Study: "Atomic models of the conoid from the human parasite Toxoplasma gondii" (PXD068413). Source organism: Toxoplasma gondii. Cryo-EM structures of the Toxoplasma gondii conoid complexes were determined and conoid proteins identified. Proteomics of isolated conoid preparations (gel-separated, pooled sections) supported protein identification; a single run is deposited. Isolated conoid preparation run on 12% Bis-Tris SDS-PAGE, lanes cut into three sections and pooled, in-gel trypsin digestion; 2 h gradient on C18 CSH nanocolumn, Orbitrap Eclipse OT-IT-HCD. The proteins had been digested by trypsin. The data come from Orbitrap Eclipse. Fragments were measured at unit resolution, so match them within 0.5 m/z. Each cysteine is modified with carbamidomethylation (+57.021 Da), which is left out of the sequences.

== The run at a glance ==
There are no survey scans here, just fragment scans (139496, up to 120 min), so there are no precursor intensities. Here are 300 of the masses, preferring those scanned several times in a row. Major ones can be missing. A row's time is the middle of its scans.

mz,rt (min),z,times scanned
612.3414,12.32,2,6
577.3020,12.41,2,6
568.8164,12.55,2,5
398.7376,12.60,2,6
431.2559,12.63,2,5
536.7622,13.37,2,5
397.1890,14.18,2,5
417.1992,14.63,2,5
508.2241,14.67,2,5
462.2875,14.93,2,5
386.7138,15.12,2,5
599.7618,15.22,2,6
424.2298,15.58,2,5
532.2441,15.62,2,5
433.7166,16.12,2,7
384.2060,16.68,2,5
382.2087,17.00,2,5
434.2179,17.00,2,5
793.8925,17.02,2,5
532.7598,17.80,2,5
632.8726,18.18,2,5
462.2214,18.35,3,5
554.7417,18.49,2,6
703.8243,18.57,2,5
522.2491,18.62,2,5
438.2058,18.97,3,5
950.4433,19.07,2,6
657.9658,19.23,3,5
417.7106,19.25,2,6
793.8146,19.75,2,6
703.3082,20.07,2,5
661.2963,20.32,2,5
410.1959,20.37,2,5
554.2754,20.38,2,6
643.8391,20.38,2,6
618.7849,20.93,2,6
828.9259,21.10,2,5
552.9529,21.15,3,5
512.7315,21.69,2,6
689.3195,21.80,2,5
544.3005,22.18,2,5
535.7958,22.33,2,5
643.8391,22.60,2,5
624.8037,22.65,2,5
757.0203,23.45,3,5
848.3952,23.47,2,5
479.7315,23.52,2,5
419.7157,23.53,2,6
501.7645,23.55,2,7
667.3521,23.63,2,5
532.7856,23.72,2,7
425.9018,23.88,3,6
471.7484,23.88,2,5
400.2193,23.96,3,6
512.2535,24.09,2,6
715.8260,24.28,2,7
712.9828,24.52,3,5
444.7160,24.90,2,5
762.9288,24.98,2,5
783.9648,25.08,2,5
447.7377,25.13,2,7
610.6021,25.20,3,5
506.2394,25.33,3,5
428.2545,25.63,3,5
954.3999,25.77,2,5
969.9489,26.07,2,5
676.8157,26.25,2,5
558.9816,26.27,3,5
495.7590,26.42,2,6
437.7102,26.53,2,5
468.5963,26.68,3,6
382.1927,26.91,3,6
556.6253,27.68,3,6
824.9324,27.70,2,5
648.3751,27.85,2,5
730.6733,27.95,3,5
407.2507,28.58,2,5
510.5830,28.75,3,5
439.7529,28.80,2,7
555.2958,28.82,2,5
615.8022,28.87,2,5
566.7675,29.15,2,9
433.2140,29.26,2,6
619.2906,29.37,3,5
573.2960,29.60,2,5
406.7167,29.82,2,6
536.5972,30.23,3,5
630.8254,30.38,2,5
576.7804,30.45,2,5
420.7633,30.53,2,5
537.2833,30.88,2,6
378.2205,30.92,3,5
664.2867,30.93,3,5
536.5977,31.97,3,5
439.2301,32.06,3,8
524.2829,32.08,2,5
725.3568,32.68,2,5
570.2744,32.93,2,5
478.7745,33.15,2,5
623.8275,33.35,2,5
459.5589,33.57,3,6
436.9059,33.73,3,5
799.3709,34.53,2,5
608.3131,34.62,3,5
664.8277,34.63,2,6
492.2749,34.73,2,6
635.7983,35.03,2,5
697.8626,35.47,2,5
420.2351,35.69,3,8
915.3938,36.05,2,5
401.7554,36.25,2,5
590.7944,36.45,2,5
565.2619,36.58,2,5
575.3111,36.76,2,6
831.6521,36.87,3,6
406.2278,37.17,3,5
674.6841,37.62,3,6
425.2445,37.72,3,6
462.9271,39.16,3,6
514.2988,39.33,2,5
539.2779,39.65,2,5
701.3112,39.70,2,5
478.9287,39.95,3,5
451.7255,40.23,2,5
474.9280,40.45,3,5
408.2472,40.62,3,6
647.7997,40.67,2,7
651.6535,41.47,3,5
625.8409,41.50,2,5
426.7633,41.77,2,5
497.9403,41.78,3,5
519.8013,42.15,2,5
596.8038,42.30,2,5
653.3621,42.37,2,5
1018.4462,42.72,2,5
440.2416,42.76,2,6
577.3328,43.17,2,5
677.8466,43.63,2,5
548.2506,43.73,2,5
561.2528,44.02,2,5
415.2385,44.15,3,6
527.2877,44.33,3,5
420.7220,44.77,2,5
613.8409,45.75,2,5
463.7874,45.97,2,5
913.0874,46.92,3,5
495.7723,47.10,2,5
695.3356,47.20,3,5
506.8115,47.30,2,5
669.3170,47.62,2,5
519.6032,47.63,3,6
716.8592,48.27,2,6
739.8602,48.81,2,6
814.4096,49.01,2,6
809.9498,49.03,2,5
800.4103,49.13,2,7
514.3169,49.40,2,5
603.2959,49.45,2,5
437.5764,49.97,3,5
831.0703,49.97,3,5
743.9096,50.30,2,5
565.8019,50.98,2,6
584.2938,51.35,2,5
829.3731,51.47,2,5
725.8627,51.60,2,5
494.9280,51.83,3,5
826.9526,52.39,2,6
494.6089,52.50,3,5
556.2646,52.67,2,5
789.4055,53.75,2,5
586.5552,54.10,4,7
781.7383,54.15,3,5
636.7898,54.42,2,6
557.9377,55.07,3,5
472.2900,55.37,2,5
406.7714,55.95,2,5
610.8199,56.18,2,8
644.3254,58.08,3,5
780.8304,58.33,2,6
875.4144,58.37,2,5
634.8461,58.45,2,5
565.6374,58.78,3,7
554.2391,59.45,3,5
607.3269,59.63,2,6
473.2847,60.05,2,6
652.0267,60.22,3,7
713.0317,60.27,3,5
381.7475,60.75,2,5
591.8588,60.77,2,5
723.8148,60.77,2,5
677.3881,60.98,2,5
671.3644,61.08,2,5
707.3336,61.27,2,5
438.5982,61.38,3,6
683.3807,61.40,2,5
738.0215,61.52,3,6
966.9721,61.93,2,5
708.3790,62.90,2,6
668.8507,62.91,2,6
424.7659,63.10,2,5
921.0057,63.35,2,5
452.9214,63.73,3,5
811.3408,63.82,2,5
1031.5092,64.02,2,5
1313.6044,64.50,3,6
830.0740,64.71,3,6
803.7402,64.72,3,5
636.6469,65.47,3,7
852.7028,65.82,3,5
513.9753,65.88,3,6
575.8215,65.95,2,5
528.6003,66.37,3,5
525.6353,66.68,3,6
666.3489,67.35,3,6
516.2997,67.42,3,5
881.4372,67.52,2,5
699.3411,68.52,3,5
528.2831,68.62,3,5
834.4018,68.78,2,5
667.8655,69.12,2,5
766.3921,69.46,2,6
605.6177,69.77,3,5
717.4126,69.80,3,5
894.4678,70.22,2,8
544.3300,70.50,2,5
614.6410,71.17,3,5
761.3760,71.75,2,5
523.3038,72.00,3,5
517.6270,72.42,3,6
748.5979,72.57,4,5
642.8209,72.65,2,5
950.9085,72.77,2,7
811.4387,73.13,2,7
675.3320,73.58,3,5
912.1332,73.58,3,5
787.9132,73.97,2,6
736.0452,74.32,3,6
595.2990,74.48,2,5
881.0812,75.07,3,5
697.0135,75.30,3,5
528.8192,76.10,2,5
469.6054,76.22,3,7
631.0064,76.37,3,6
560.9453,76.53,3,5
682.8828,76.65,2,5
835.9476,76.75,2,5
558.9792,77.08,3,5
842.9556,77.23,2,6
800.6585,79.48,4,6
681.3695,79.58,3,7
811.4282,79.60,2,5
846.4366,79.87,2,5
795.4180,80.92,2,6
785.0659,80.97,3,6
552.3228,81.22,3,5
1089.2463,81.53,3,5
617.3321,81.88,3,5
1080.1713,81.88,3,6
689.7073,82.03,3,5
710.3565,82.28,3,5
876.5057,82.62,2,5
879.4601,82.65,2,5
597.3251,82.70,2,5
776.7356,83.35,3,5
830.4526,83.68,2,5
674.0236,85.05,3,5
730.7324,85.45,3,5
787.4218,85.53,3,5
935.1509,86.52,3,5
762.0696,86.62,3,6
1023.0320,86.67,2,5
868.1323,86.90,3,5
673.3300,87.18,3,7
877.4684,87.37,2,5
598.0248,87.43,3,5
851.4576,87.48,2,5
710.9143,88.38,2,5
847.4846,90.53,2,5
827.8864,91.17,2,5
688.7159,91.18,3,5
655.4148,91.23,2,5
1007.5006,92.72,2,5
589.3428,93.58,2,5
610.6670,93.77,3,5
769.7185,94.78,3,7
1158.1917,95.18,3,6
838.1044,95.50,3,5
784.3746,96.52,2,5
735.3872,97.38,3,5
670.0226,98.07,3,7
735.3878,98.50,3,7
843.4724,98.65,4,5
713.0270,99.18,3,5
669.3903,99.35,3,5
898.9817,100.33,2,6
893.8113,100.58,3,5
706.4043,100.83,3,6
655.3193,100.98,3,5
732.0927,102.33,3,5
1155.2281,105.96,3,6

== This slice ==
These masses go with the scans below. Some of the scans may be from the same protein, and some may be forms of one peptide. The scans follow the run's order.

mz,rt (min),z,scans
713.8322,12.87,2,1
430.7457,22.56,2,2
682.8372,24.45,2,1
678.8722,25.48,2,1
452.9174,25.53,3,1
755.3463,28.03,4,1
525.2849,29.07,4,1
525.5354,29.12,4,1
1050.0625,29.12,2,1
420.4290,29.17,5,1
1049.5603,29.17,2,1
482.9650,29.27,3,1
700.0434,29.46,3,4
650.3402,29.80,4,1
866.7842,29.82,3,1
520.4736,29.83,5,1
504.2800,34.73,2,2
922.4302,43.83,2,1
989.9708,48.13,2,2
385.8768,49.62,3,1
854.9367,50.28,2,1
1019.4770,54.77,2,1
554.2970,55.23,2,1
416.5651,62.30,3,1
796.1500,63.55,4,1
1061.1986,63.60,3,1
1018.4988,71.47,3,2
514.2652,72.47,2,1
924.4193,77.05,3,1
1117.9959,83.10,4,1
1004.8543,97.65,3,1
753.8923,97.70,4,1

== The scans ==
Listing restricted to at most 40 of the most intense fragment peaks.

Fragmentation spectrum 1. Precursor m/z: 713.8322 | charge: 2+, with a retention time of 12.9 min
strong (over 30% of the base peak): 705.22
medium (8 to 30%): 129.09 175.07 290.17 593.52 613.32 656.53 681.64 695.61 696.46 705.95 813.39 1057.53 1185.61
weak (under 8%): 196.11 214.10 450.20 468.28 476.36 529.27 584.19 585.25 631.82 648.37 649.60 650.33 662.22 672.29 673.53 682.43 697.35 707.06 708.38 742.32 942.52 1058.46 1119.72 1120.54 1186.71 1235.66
Marked peaks: {"y1+": 175.07, "a2+": 214.10, "y2+": 290.17, "b4-NH3+": 468.28, "y9++": 529.27, "y10++": 593.52, "y5+": 613.32, "precursor-H2O++": 705.22, "y6+": 742.32, "y7+": 813.39, "y8+": 942.52, "y9+": 1057.53, "y9+ isotope": 1058.46, "b10-NH3+": 1120.54, "y10+": 1185.61, "y10+ isotope": 1186.71, "b11-NH3+": 1235.66}
Candidate: QLKDEAEHADDR
Estimated probability: 0.99

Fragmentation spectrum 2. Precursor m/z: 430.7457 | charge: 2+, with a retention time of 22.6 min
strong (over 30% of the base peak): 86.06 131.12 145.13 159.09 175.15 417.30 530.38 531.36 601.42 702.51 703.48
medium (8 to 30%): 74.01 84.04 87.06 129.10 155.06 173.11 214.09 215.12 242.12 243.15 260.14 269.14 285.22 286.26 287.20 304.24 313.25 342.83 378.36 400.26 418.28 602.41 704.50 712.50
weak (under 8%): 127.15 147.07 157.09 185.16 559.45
Marked peaks: {"immonium L/I": 86.06, "a2+": 131.12, "y1-H2O+": 157.09, "b2+": 159.09, "y1+": 175.15, "b3-H2O+": 242.12, "b3+": 260.14, "y2+": 304.24, "b4-H2O+": 313.25, "y3-NH3+": 400.26, "y3+": 417.30, "y3+ isotope": 418.28, "y4+": 530.38, "y4+ isotope": 531.36, "y5+": 601.42, "y5+ isotope": 602.41, "y6+": 702.51, "y6+ isotope": 703.48}
Candidate: SATAILER
Estimated probability: 0.98

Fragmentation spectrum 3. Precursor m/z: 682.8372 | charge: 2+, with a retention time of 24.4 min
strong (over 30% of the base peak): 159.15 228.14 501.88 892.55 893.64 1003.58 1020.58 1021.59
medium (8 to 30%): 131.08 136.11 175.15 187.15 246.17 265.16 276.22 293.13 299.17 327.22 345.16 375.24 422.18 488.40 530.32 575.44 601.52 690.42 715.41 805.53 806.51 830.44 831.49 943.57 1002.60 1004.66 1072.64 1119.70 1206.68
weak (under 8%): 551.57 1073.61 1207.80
Marked peaks: {"a2+": 131.08, "b2+": 159.15, "y1+": 175.15, "b3-H2O+": 228.14, "b3+": 246.17, "y2+": 276.22, "b4-H2O+": 327.22, "b4+": 345.16, "y3+": 375.24, "y4+": 488.40, "y9-H2O++": 501.88, "y10-H2O++": 551.57, "y5+": 575.44, "y6+": 690.42, "y7+": 805.53, "y7+ isotope": 806.51, "y8+": 892.55, "y8+ isotope": 893.64, "y9-H2O+": 1002.60, "y9-NH3+": 1003.58, "y9-NH3+ isotope": 1004.66, "y9+": 1020.58, "y9+ isotope": 1021.59, "b11-NH3+": 1072.64, "b11-NH3+ isotope": 1073.61, "y10+": 1119.70, "y11+": 1206.68, "y11+ isotope": 1207.80}
Candidate: SASVQSDDSIVTR
Estimated probability: 0.99

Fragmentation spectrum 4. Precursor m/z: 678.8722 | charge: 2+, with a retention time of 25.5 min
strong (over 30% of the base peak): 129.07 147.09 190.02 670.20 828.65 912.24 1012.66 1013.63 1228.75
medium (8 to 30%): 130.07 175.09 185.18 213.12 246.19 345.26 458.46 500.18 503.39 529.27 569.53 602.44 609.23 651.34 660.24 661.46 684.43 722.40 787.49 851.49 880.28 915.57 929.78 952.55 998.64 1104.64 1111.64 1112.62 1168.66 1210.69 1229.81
Marked peaks: {"y1-H2O+": 129.07, "y1+": 147.09, "y2+": 246.19, "b3+": 345.26, "y9++": 458.46, "y5+": 503.39, "b5+": 529.27, "y6+": 602.44, "precursor-H2O++": 670.20, "y8+": 828.65, "y9+": 915.57, "b10+": 998.64, "y10+": 1012.66, "y10+ isotope": 1013.63, "b11+": 1111.64, "b11+ isotope": 1112.62, "b12+": 1210.69, "y12+": 1228.75, "y12+ isotope": 1229.81}
Candidate: KSEPSPEVSGLVK
Estimated probability: 0.99

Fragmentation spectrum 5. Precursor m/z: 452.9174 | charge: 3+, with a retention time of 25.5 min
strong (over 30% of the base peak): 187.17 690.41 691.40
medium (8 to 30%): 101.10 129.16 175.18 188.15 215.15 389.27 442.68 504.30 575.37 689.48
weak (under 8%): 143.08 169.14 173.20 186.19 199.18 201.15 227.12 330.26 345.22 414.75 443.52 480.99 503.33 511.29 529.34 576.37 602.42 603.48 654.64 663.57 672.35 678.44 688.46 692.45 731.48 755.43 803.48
Marked peaks: no assignments
Candidate: no reliable match

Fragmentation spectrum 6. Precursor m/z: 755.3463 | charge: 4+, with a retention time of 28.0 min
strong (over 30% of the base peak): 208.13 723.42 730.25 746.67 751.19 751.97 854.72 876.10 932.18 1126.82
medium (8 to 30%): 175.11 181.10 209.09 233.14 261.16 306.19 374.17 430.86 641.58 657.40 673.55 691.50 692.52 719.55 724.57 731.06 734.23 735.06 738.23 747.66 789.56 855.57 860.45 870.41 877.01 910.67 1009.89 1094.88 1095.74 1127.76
Marked peaks: {"y1+": 175.11, "b2-H2O+": 208.13, "y2+": 306.19, "y8++": 430.86, "y13++ or y19+++": 673.55, "y7+": 723.42, "precursor-H2O++++": 751.19, "y8+": 860.45, "y24+++ or b25+++": 876.10, "y26+++": 932.18, "y19++": 1009.89, "y21++": 1126.82}
Candidate: QPPAPYLPHTESHM(ox)ANSQGVHGDSASMR
Estimated probability: 0.90

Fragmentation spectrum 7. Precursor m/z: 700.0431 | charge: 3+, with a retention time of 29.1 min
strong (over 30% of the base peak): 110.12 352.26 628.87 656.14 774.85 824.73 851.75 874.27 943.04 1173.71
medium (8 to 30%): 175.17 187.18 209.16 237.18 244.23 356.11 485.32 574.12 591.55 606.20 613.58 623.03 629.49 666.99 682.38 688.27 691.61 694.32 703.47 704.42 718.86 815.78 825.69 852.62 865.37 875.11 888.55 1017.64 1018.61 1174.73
Marked peaks: {"immonium H": 110.12, "y1+": 175.17, "a2+": 187.18, "b3+": 352.26, "b11++": 606.20, "y17+++": 628.87, "y12++": 656.14, "precursor-H2O+++": 694.32, "y6+": 703.47, "y14++": 774.85, "y15++": 824.73, "y16++": 874.27, "y8+": 888.55, "y9+": 1017.64, "y9+ isotope": 1018.61, "y11+": 1173.71, "y11+ isotope": 1174.73}
Candidate: TLHVVTHHGVENATQSVLR
Estimated probability: 0.99

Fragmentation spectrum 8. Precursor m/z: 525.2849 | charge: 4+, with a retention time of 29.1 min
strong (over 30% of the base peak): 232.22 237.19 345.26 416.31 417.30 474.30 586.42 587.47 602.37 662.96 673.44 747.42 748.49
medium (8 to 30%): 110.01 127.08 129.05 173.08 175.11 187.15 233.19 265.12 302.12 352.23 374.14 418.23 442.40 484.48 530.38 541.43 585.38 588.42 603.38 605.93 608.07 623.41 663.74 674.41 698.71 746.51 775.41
Same neutral mass as scan 7, in a different charge state and at about the same time. Shared peaks include scan 7's b3+, b11++ and y1+.
Marked peaks: {"immonium H": 110.01, "y1+": 175.11, "a2+": 187.15, "b3+": 352.23, "b12+++": 442.40, "y4+": 474.30, "b10++": 541.43, "y5-NH3+": 585.38, "y11++": 587.47, "y5+": 602.37, "y5+ isotope": 603.38, "b11++": 605.93, "b12++": 662.96, "b13++": 698.71}
Candidate: TLHVVTHHGVENATQSVLR
Estimated probability: 0.99

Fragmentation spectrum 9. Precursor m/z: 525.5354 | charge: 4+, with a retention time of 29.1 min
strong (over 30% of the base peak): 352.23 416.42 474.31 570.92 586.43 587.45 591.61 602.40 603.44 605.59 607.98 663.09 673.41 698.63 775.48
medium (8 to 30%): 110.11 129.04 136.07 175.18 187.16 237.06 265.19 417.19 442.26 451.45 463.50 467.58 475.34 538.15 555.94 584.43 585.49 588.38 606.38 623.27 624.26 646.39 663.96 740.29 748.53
Marked peaks: {"immonium H": 110.11, "y1+": 175.18, "a2+": 187.16, "b3+": 352.23, "b4+": 451.45, "b8++": 463.50, "y4+": 474.31, "y4+ isotope": 475.34, "y5-H2O+": 584.43, "y5+": 602.40, "y5+ isotope": 603.44, "b12++": 663.09, "b13++": 698.63}
Candidate: TLHVVTHHGVENATQSVLR picked at isotope +1
Estimated probability: 0.99

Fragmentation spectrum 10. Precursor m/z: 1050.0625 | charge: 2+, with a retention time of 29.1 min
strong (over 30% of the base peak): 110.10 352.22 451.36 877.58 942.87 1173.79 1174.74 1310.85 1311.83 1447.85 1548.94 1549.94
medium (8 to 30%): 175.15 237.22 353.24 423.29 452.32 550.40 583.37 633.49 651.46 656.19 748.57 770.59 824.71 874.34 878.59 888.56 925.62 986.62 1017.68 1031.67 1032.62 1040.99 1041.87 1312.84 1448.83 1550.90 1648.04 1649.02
Marked peaks: {"immonium H": 110.10, "y1+": 175.15, "b3+": 352.22, "b3+ isotope": 353.24, "a4+": 423.29, "b4+": 451.36, "b4+ isotope": 452.32, "b5+": 550.40, "b6-H2O+": 633.49, "b6+": 651.46, "y12++": 656.19, "b7-H2O+": 770.59, "y15++": 824.71, "y16++": 874.34, "y8+": 888.56, "b8+": 925.62, "y17++": 942.87, "y9+": 1017.68, "precursor-H2O++": 1040.99, "y11+": 1173.79, "y11+ isotope": 1174.74, "y12+": 1310.85, "y12+ isotope": 1311.83, "y13+": 1447.85, "y13+ isotope": 1448.83, "y14+": 1548.94, "y14+ isotope": 1549.94, "y15+": 1648.04, "y15+ isotope": 1649.02}
Candidate: TLHVVTHHGVENATQSVLR picked at isotope +1
Estimated probability: 0.99

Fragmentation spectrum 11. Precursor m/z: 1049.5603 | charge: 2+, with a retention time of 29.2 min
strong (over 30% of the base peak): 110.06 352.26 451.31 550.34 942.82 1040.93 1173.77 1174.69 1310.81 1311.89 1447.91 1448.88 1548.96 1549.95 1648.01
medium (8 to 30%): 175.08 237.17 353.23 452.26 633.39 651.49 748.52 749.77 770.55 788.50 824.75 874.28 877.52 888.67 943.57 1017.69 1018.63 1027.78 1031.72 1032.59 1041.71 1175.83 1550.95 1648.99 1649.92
The same neutral mass as scan 7, in a different charge state and at about the same time. Shared peaks include that scan's b3+, y1+, y8+, y9+, y11+, y15++ and y16++.
Marked peaks: {"immonium H": 110.06, "y1+": 175.08, "b3+": 352.26, "b3+ isotope": 353.23, "b4+": 451.31, "b4+ isotope": 452.26, "b5+": 550.34, "b6-H2O+": 633.39, "b6+": 651.49, "b7-H2O+": 770.55, "b7+": 788.50, "y15++": 824.75, "y16++": 874.28, "y8+": 888.67, "y17++": 942.82, "y9+": 1017.69, "precursor-H2O++": 1040.93, "y11+": 1173.77, "y11+ isotope": 1174.69, "y12+": 1310.81, "y12+ isotope": 1311.89, "y13+": 1447.91, "y13+ isotope": 1448.88, "y14+": 1548.96, "y14+ isotope": 1549.95, "y15+": 1648.01, "y15+ isotope": 1648.99}
Candidate: TLHVVTHHGVENATQSVLR
Estimated probability: 0.99

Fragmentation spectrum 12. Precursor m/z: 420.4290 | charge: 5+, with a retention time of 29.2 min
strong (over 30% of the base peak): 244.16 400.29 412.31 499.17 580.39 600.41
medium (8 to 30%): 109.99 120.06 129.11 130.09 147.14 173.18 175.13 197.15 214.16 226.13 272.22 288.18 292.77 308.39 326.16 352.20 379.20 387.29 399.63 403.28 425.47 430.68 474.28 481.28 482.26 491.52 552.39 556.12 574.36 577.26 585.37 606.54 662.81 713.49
Same neutral mass as scan 8, at another charge and at about the same time. Recurring here: that scan's b3+, b12++, y1+ and y4+.
Marked peaks: {"immonium H": 109.99, "y1+": 175.13, "b2-H2O+": 197.15, "b4++": 226.13, "y2+": 288.18, "b6++": 326.16, "b3+": 352.20, "y3+": 387.29, "y4+": 474.28, "y5-NH3+": 585.37, "b12++": 662.81}
Candidate: TLHVVTHHGVENATQSVLR
Estimated probability: 0.99

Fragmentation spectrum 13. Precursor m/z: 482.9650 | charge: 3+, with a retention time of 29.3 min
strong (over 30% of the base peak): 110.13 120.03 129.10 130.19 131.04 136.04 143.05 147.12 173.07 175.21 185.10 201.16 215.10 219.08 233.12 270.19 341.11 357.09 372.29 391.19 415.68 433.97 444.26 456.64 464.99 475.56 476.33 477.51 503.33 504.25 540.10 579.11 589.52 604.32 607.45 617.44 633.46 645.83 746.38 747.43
Marked peaks: {"immonium H": 110.13, "immonium F": 120.03, "a1+": 129.10, "y1+": 175.21, "b2+": 270.19, "b6++": 372.29, "y8++": 504.25, "y9++": 540.10, "y10++": 589.52, "y5+": 607.45, "y11++": 645.83}
Candidate: RLVAFRPPVHVR
Estimated probability: 0.98

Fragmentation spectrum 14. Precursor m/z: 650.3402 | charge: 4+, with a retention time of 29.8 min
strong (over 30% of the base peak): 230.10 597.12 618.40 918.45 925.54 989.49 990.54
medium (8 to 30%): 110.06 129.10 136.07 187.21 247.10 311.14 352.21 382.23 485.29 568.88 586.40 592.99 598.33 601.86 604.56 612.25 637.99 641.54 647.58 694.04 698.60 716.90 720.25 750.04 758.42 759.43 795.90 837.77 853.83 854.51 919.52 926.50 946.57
Compared with scan 8, this peptide measures about 500.22 Da heavier. The peaks in common include that scan's b3+ and b13++. Moved by the same mass, divided by the ion's charge: that scan's y11++ to 837.77 (y15++ here).
Marked peaks: {"immonium H": 110.06, "y1-H2O+": 129.10, "a2+": 187.21, "b3+": 352.21, "b11-H2O++": 597.12, "y16+++ or b17+++": 604.56, "y11++": 637.99, "b13++": 698.60, "y19+++": 716.90, "y20+++": 750.04, "y15++": 837.77, "b8+": 925.54, "b8+ isotope": 926.50}
Candidate: TLHVVTHHGVENATQSVLRDEQK
Estimated probability: 0.90

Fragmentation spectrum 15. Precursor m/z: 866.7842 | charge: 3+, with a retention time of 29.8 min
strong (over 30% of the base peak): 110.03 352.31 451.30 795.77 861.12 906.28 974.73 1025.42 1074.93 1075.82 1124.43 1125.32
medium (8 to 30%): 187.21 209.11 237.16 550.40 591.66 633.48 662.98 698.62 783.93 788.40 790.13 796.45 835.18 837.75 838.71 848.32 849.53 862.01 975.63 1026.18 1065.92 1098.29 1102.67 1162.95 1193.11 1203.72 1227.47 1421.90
Same neutral mass as scan 14, in a different charge state and at about the same time. Recurring here: scan 14's b3+, b13++ and y15++.
Marked peaks: {"immonium H": 110.03, "a2+": 187.21, "b3+": 352.31, "b4+": 451.30, "b5+": 550.40, "b6-H2O+": 633.48, "b12++": 662.98, "b13++": 698.62, "y6+": 788.40, "y21+++": 795.77, "y15++": 837.75, "precursor-H2O+++": 861.12, "y16++ or b17++": 906.28, "y17++ or y8+": 974.73, "y18++": 1025.42, "y19++": 1074.93, "b20++": 1098.29, "y9+": 1102.67, "y20++": 1124.43, "b21++": 1162.95, "y10+": 1203.72}
Candidate: TLHVVTHHGVENATQSVLRDEQK
Estimated probability: 0.99

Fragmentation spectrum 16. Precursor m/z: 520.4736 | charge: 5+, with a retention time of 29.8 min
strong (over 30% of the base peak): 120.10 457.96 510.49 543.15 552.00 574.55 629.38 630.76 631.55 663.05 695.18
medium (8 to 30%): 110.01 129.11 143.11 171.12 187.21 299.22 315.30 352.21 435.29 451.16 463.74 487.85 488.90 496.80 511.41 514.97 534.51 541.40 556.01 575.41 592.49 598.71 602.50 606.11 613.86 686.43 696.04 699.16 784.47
The same neutral mass as scan 15, at another charge and at about the same time. Shared peaks include scan 15's b3+, b4+ and b12++.
Marked peaks: {"immonium H": 110.01, "y1-H2O+": 129.11, "a2+": 187.21, "b3+": 352.21, "b4+": 451.16, "y12+++ or b8++": 463.74, "y8++": 487.85, "b10++": 541.40, "y9++": 552.00, "y10++": 602.50, "b11++": 606.11, "b12++": 663.05, "y12++": 695.18}
Candidate: TLHVVTHHGVENATQSVLRDEQK
Estimated probability: 0.90

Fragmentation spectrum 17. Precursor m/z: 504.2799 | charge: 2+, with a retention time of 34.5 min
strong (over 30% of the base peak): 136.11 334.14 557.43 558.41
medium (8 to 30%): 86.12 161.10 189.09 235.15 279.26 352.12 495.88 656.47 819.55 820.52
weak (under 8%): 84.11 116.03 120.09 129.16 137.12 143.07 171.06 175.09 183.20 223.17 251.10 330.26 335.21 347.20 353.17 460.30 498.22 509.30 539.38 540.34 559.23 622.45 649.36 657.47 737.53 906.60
Marked peaks: {"immonium L/I": 86.12, "immonium Y": 136.11, "a2+": 161.10, "b2-H2O+": 171.06, "y1+": 175.09, "b2+": 189.09, "y5++": 279.26, "y3-NH3+": 330.26, "b3-H2O+": 334.14, "y3+": 347.20, "b3+": 352.12, "b3+ isotope": 353.17, "y4+": 460.30, "y5-H2O+": 539.38, "y5-NH3+": 540.34, "y5+": 557.43, "y5+ isotope": 558.41, "y6+": 656.47, "y6+ isotope": 657.47, "y7+": 819.55, "y7+ isotope": 820.52, "y8+": 906.60}
Candidate: TSYVPLATR
Estimated probability: 0.99

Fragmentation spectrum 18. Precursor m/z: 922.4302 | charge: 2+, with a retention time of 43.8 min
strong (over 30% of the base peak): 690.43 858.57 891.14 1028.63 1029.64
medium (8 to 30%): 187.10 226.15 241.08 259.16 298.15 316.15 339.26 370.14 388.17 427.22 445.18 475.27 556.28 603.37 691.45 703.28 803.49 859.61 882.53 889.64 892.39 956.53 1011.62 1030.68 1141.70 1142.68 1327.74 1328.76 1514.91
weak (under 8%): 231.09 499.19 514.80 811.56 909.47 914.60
Marked peaks: {"a2+": 231.09, "b2-H2O+": 241.08, "b2+": 259.16, "b3-H2O+": 370.14, "b3+": 388.17, "y4+": 475.27, "b4-H2O+": 499.19, "y9++": 514.80, "b5-H2O+": 556.28, "y5+": 603.37, "y6+": 690.43, "y6+ isotope": 691.45, "b6+": 703.28, "y7+": 803.49, "y8-NH3+": 914.60, "y9-NH3+": 1011.62, "y9+": 1028.63, "y9+ isotope": 1029.64, "y10+": 1141.70, "y10+ isotope": 1142.68, "y12+": 1327.74, "y12+ isotope": 1328.76}
Candidate: EEEEGELPQISQEQAK
Estimated probability: 0.99

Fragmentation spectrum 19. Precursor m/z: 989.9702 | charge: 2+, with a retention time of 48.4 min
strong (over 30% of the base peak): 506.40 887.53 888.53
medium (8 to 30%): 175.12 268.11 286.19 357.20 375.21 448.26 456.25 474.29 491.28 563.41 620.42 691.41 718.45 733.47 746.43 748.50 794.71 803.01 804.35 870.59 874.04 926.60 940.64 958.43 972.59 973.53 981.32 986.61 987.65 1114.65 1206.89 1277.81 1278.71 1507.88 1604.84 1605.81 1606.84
Marked peaks: {"y1+ or a2+": 175.12, "b3-H2O+": 286.19, "b4-H2O+": 357.20, "b4+": 375.21, "y4+": 448.26, "y5+": 563.41, "y7+": 691.41, "y15++": 803.01, "y9+": 887.53, "y9+ isotope": 888.53, "precursor-H2O++": 981.32, "y10+": 986.61, "y10+ isotope": 987.65, "y11+": 1114.65, "y12+": 1277.81, "y12+ isotope": 1278.71, "y14+": 1507.88, "y15+": 1604.84, "y15+ isotope": 1605.81}
Candidate: TTTAPTEYQVPVGADASDR
Estimated probability: 0.99

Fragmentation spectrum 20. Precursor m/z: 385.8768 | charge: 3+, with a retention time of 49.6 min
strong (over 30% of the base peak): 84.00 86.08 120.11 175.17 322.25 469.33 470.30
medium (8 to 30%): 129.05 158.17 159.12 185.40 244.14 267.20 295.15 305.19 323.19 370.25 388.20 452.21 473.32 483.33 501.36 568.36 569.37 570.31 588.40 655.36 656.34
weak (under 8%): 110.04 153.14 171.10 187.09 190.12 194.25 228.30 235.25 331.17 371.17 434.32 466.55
Marked peaks: {"immonium L/I": 86.08, "immonium F": 120.11, "y1-NH3+": 158.17, "y1+": 175.17, "y3++": 235.25, "b2+": 244.14, "b6++": 295.15, "y2-NH3+": 305.19, "y2+": 322.25, "b4-H2O+": 370.25, "b4+": 388.20, "y3-NH3+": 452.21, "y3+": 469.33, "y3+ isotope": 470.30, "b5-H2O+": 483.33, "b5+": 501.36, "y4+": 568.36, "y4+ isotope": 569.37, "b6-H2O+": 570.31, "b6+": 588.40, "y5+": 655.36, "y5+ isotope": 656.34}
Candidate: KDGSISVFFR
Estimated probability: 0.99

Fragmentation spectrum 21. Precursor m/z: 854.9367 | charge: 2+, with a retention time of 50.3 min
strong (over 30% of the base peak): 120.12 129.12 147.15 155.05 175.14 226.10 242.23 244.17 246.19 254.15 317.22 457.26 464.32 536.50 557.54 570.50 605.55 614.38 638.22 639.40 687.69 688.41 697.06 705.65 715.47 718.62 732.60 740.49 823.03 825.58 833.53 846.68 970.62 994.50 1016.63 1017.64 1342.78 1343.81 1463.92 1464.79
Marked peaks: {"immonium F": 120.12, "y1-H2O+": 129.12, "y1+": 147.15, "y2+": 246.19, "y3+ or b3+": 317.22, "y4+": 464.32, "b9++": 536.50, "y12++ or b12++": 697.06, "b6+": 715.47, "b13++": 732.60, "y13++": 740.49, "y9+": 994.50}
Candidate: TQSERLPCVSSFAVK
Estimated probability: 0.99

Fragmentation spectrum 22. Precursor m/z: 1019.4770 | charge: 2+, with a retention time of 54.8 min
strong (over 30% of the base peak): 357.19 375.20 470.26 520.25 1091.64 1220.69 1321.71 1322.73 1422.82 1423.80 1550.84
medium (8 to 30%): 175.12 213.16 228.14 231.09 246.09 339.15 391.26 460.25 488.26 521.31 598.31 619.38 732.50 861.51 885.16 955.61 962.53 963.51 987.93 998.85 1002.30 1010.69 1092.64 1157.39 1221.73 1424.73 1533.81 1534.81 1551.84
Marked peaks: {"y1+": 175.12, "b3-H2O+": 228.14, "b3+": 246.09, "b4-H2O+": 357.19, "b4+": 375.20, "y3+": 391.26, "a5+": 460.25, "b5-H2O+": 470.26, "b5+": 488.26, "y4+": 520.25, "y4+ isotope": 521.31, "b6-H2O+": 598.31, "y5+": 619.38, "y6+": 732.50, "y7+": 861.51, "y8+": 962.53, "precursor-H2O++": 1010.69, "y9+": 1091.64, "y9+ isotope": 1092.64, "y10+": 1220.69, "y10+ isotope": 1221.73, "y11+": 1321.71, "y11+ isotope": 1322.73, "y12+": 1422.82, "y12+ isotope": 1423.80, "y13-NH3+": 1533.81, "y13-NH3+ isotope": 1534.81, "y13+": 1550.84, "y13+ isotope": 1551.84}
Candidate: SGTELQTTEETELVETDR
Estimated probability: 0.99

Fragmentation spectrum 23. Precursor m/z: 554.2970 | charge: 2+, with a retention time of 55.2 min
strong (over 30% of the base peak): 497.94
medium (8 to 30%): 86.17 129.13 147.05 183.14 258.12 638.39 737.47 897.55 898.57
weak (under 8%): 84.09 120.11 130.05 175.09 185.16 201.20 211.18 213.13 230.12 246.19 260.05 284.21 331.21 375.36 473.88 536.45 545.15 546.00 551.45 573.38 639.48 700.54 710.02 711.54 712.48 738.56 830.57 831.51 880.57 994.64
Against scan 21, this peptide measures about 601.28 Da lighter. Recurring here: that scan's y1+, y2+ and y9+.
Marked peaks: {"immonium F": 120.11, "y1-H2O+": 129.13, "y1+": 147.05, "a2+": 183.14, "b2+": 211.18, "y2+": 246.19, "y9++": 497.94, "y5+": 551.45, "y6+": 638.39, "y6+ isotope": 639.48, "y7+": 737.47, "y7+ isotope": 738.56, "y8+": 897.55, "y8+ isotope": 898.57, "y9+": 994.64}
Candidate: LPCVSSFAVK
Estimated probability: 0.99

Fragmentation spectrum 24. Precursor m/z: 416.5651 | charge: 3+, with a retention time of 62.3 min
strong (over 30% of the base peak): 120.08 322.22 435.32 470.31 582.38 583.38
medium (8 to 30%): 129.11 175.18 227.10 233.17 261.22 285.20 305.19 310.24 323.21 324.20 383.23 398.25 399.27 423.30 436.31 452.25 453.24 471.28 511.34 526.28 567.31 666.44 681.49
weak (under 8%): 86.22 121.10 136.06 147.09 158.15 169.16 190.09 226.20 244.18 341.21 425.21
Marked peaks: {"immonium L/I": 86.22, "immonium F": 120.08, "y1-NH3+": 158.15, "y1+": 175.18, "b2-H2O+": 226.20, "b2-NH3+": 227.10, "b2+": 244.18, "y2-NH3+": 305.19, "y2+": 322.22, "b3-NH3+": 324.20, "b7-H2O++": 398.25, "y3+": 435.32, "y3+ isotope": 436.31, "b4-H2O+": 452.25, "b4+": 470.31, "b4+ isotope": 471.28, "b5+": 567.31, "y4+": 582.38, "y4+ isotope": 583.38, "b6+": 666.44, "y5+": 681.49}
Candidate: DKPEPVFLFR
Estimated probability: 0.99

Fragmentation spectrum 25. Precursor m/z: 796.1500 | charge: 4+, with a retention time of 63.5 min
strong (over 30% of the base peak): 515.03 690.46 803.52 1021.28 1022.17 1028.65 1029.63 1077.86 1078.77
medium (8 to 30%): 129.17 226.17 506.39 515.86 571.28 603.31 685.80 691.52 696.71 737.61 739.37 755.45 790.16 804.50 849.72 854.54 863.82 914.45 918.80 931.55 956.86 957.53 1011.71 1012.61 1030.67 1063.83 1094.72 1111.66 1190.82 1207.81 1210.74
Against scan 18, the neutral mass is about 1337.73 Da heavier. Recurring here: scan 18's y5+, y6+, y7+, y9+ and y9++.
Marked peaks: {"y1-H2O+": 129.17, "y9++": 515.03, "y5+": 603.31, "y6+": 690.46, "y6+ isotope": 691.52, "b7+": 755.45, "b15-H2O++": 790.16, "y7+": 803.52, "y7+ isotope": 804.50, "b8+": 854.54, "b16++": 863.82, "y8+": 931.55, "b18++": 956.86, "b19++": 1021.28, "y9+": 1028.65, "y9+ isotope": 1029.63, "b20++": 1077.86, "b11-NH3+": 1094.72, "b11+": 1111.66, "b12+": 1210.74}
Candidate: KSEPSPEVSGLVKEEEEGELPQISQEQAK
Estimated probability: 0.99

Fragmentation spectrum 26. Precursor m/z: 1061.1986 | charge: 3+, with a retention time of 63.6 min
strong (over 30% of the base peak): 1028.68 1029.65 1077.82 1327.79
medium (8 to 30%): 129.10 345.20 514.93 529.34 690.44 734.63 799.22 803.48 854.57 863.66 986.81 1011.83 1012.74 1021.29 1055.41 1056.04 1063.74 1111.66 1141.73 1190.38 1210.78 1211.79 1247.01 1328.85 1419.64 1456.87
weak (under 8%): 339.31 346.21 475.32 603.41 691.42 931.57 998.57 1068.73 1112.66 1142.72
The same neutral mass as scan 25, in a different charge state and at about the same time. Recurring here: that scan's b19++, b20++, y5+, y6+, y7+, y8+, y9+ and y9++.
Marked peaks: {"y1-H2O+": 129.10, "b3+": 345.20, "y4+": 475.32, "y9++": 514.93, "b5+": 529.34, "y5+": 603.41, "y6+": 690.44, "y6+ isotope": 691.42, "b14++": 734.63, "b15++": 799.22, "y7+": 803.48, "b8+ or b16-H2O++": 854.57, "b16++": 863.66, "y8+": 931.57, "y17++": 986.81, "b10+": 998.57, "b19++": 1021.29, "y9+": 1028.68, "y9+ isotope": 1029.65, "precursor-H2O+++": 1055.41, "b20-H2O++": 1068.73, "b20++": 1077.82, "b11+": 1111.66, "b11+ isotope": 1112.66, "y10+": 1141.73, "y10+ isotope": 1142.72, "b22++": 1190.38, "b12+": 1210.78, "b12+ isotope": 1211.79, "b23++": 1247.01, "y12+": 1327.79, "y12+ isotope": 1328.85, "y26++": 1419.64, "y13+": 1456.87}
Candidate: KSEPSPEVSGLVKEEEEGELPQISQEQAK
Estimated probability: 0.99

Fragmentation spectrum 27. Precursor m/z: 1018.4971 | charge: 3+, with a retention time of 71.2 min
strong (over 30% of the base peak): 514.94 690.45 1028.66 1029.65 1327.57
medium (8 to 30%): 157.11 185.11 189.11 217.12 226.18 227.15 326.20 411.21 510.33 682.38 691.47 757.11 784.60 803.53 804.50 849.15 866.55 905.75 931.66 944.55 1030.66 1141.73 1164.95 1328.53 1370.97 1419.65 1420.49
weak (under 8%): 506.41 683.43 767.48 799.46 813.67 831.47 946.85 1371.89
Relative to scan 25, this peptide measures about 128.10 Da lighter. The peaks in common include scan 25's y6+, y7+, y8+, y9+ and y9++. Moved by the same mass, divided by the ion's charge: scan 25's b16++ to 799.46 (b15++ here).
Marked peaks: {"a2+": 189.11, "b2+": 217.12, "y9++": 514.94, "y6+": 690.45, "y6+ isotope": 691.47, "y14-H2O++": 784.60, "b15++": 799.46, "y7+": 803.53, "y7+ isotope": 804.50, "y15-H2O++": 849.15, "y8+": 931.66, "y26+++": 946.85, "y9+": 1028.66, "y9+ isotope": 1029.65, "y10+": 1141.73, "y21++": 1164.95, "y24++ or y12+": 1327.57, "y25++": 1370.97, "y26++": 1419.65}
Candidate: SEPSPEVSGLVKEEEEGELPQISQEQAK
Estimated probability: 0.90

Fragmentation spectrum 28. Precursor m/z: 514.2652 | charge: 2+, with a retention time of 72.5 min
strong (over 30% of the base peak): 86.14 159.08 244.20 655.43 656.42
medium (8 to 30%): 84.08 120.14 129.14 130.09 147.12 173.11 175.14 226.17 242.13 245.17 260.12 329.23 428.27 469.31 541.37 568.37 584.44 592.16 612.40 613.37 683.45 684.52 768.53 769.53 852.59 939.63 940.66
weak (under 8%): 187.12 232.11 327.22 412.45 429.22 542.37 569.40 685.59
Relative to scan 20, the neutral mass is about 128.09 Da lighter. Shared peaks include that scan's y1+, y3+, y4+ and y5+. Moved by the same mass: scan 20's b4+ to 260.12 (b3+ here).
Marked peaks: {"immonium L/I": 86.14, "immonium F": 120.14, "b2+": 173.11, "y1+": 175.14, "a3+": 232.11, "b3-H2O+": 242.13, "b3+": 260.12, "y7++": 428.27, "y3+": 469.31, "b6-H2O+": 541.37, "b6-H2O+ isotope": 542.37, "y4+": 568.37, "y4+ isotope": 569.40, "y5+": 655.43, "y5+ isotope": 656.42, "y6+": 768.53, "y6+ isotope": 769.53}
Candidate: DGSISVFFR
Estimated probability: 0.99

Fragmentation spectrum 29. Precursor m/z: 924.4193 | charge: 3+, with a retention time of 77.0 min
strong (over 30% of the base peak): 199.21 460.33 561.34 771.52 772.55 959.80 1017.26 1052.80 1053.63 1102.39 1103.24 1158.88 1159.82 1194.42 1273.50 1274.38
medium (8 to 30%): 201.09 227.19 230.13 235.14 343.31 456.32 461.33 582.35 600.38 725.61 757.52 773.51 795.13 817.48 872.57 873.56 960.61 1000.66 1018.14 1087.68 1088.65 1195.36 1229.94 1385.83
Marked peaks: {"y4+": 460.33, "y4+ isotope": 461.33, "y5+": 561.34, "b7-H2O+": 582.35, "b7+": 600.38, "y7+": 771.52, "y7+ isotope": 772.55, "y8+": 872.57, "y8+ isotope": 873.56, "y9+": 1000.66, "y10+": 1087.68, "y10+ isotope": 1088.65, "y11+": 1158.88, "y11+ isotope": 1159.82}
Candidate: SIAGAAELFCCSDACASQTPITPSTR
Estimated probability: 0.90

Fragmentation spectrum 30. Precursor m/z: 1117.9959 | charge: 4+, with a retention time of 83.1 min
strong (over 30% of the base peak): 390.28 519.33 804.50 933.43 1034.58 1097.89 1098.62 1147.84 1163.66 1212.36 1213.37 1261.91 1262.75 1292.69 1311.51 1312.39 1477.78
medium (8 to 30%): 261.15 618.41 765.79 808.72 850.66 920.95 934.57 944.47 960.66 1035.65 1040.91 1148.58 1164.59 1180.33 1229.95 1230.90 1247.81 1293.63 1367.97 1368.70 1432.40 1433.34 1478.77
Marked peaks: {"y3+": 261.15, "y4+": 390.28, "y5+": 519.33, "y6+": 618.41, "b20+++": 765.79, "y8+": 804.50, "b21+++": 808.72, "y9+": 933.43, "b8+": 960.66, "y10+": 1034.58, "y10+ isotope": 1035.65, "b18++": 1040.91, "b20++": 1147.84, "y11+": 1163.66, "y11+ isotope": 1164.59, "b21++": 1212.36, "b22++": 1261.91, "y12+": 1292.69, "y12+ isotope": 1293.63, "b23++": 1311.51, "y25++ or b24++": 1367.97, "y26++ or b25++": 1432.40, "y14+ or b13+": 1477.78}
Candidate: REAPM(ox)VM(ox)IEDSADEEDKTDVEVVIEEGQEETEDAVEEGGK
Estimated probability: 0.90

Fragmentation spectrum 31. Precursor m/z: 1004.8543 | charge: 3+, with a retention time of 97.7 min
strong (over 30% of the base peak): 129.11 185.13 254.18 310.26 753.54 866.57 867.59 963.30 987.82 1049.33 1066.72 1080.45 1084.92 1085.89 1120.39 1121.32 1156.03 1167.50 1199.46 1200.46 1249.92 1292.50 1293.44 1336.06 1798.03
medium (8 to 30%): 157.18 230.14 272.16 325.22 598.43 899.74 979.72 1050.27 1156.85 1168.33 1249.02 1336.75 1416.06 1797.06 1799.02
Marked peaks: {"y1-H2O+": 129.11, "a2+": 157.18, "b2+": 185.13, "b3-H2O+": 254.18, "b3+": 272.16, "y2+": 310.26, "b4-H2O+": 325.22, "b7-H2O+": 598.43, "y7+": 753.54, "y8+": 866.57, "y17++": 963.30, "y9+": 979.72, "y19++": 1049.33, "y10+": 1066.72, "y20++": 1084.92, "y21++": 1120.39, "y22++": 1156.03, "y23++": 1199.46, "y24++": 1249.02, "y25++": 1292.50, "y26++": 1336.06, "y16+": 1797.06, "y16+ isotope": 1798.03}
Candidate: LASASSVSAAAATKPEDELM(ox)SLLSAATIYK
Estimated probability: 0.99

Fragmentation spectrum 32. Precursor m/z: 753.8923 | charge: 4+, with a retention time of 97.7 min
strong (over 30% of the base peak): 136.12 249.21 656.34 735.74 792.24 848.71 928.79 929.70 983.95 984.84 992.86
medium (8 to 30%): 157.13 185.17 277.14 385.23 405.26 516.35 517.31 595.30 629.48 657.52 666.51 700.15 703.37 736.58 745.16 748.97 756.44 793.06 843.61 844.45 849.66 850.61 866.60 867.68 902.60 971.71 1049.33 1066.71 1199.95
Same neutral mass as scan 31, at another charge and at about the same time. The peaks in common include scan 31's b2+, y8+, y10+ and y19++.
Marked peaks: {"immonium Y": 136.12, "a2+": 157.13, "b2+": 185.17, "y3-H2O+": 405.26, "y5+": 595.30, "y6+": 666.51, "b8+": 703.37, "b9-H2O+": 756.44, "y8+": 866.60, "y8+ isotope": 867.68, "y19++": 1049.33, "y10+": 1066.71}
Candidate: LASASSVSAAAATKPEDELM(ox)SLLSAATIYK
Estimated probability: 0.90

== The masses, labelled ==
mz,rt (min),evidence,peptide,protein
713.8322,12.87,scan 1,QLKDEAEHADDR,Uncharacterized protein (A0A7J6K0H0)
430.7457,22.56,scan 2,SATAILER,Uncharacterized protein (A0A7J6K0H0)
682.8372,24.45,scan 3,SASVQSDDSIVTR,Uncharacterized protein (A0A7J6K0H0)
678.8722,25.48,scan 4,KSEPSPEVSGLVK,Uncharacterized protein (A0A7J6K0H0)
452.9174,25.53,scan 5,unassigned,-
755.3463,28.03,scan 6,QPPAPYLPHTESHM(ox)ANSQGVHGDSASMR,Uncharacterized protein (A0A7J6K0H0)
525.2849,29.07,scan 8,TLHVVTHHGVENATQSVLR,Uncharacterized protein (A0A7J6K0H0)
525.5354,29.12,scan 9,TLHVVTHHGVENATQSVLR picked at isotope +1,Uncharacterized protein (A0A7J6K0H0)
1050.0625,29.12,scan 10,TLHVVTHHGVENATQSVLR picked at isotope +1,Uncharacterized protein (A0A7J6K0H0)
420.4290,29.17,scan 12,TLHVVTHHGVENATQSVLR,Uncharacterized protein (A0A7J6K0H0)
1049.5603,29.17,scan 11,TLHVVTHHGVENATQSVLR,Uncharacterized protein (A0A7J6K0H0)
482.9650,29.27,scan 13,RLVAFRPPVHVR,Uncharacterized protein (A0A7J6K0H0)
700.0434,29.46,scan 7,TLHVVTHHGVENATQSVLR,Uncharacterized protein (A0A7J6K0H0)
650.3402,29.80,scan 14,TLHVVTHHGVENATQSVLRDEQK,Uncharacterized protein (A0A7J6K0H0)
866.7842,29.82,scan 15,TLHVVTHHGVENATQSVLRDEQK,Uncharacterized protein (A0A7J6K0H0)
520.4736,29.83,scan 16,TLHVVTHHGVENATQSVLRDEQK,Uncharacterized protein (A0A7J6K0H0)
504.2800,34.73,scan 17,TSYVPLATR,Uncharacterized protein (A0A7J6K0H0)
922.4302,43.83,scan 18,EEEEGELPQISQEQAK,Uncharacterized protein (A0A7J6K0H0)
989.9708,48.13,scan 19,TTTAPTEYQVPVGADASDR,Uncharacterized protein (A0A7J6K0H0)
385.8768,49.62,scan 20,KDGSISVFFR,Uncharacterized protein (A0A7J6K0H0)
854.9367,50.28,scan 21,TQSERLPCVSSFAVK,Uncharacterized protein (A0A7J6K0H0)
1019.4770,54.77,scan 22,SGTELQTTEETELVETDR,Uncharacterized protein (A0A7J6K0H0)
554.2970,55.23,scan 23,LPCVSSFAVK,Uncharacterized protein (A0A7J6K0H0)
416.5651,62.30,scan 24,DKPEPVFLFR,Uncharacterized protein (A0A7J6K0H0)
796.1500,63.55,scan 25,KSEPSPEVSGLVKEEEEGELPQISQEQAK,Uncharacterized protein (A0A7J6K0H0)
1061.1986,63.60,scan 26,KSEPSPEVSGLVKEEEEGELPQISQEQAK,Uncharacterized protein (A0A7J6K0H0)
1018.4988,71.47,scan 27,SEPSPEVSGLVKEEEEGELPQISQEQAK,Uncharacterized protein (A0A7J6K0H0)
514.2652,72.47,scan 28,DGSISVFFR,Uncharacterized protein (A0A7J6K0H0)
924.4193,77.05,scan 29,SIAGAAELFCCSDACASQTPITPSTR,Uncharacterized protein (A0A7J6K0H0)
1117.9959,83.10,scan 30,REAPM(ox)VM(ox)IEDSADEEDKTDVEVVIEEGQEETEDAVEEGGK,Uncharacterized protein (A0A7J6K0H0)
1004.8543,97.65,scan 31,LASASSVSAAAATKPEDELM(ox)SLLSAATIYK,Uncharacterized protein (A0A7J6K0H0)
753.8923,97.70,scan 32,LASASSVSAAAATKPEDELM(ox)SLLSAATIYK,Uncharacterized protein (A0A7J6K0H0)

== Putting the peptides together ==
- Scans 1, 2, 3, 4, 6, 7, 8, 9, 10, 11, 12, 13, 14, 15, 16, 17, 18, 19, 20, 21, 22, 23, 24, 25, 26, 27, 28, 29, 30, 31 and 32: 22 peptides of Uncharacterized protein (TGRH88_045330, A0A7J6K0H0). These scans cover residues 1014-1032, 1063-1103, 1119-1128, 1148-1195, 1209-1248, 1258-1270, 1276-1284, 1287-1324, 1351-1368 and 1392-1457 of its 1816 residues.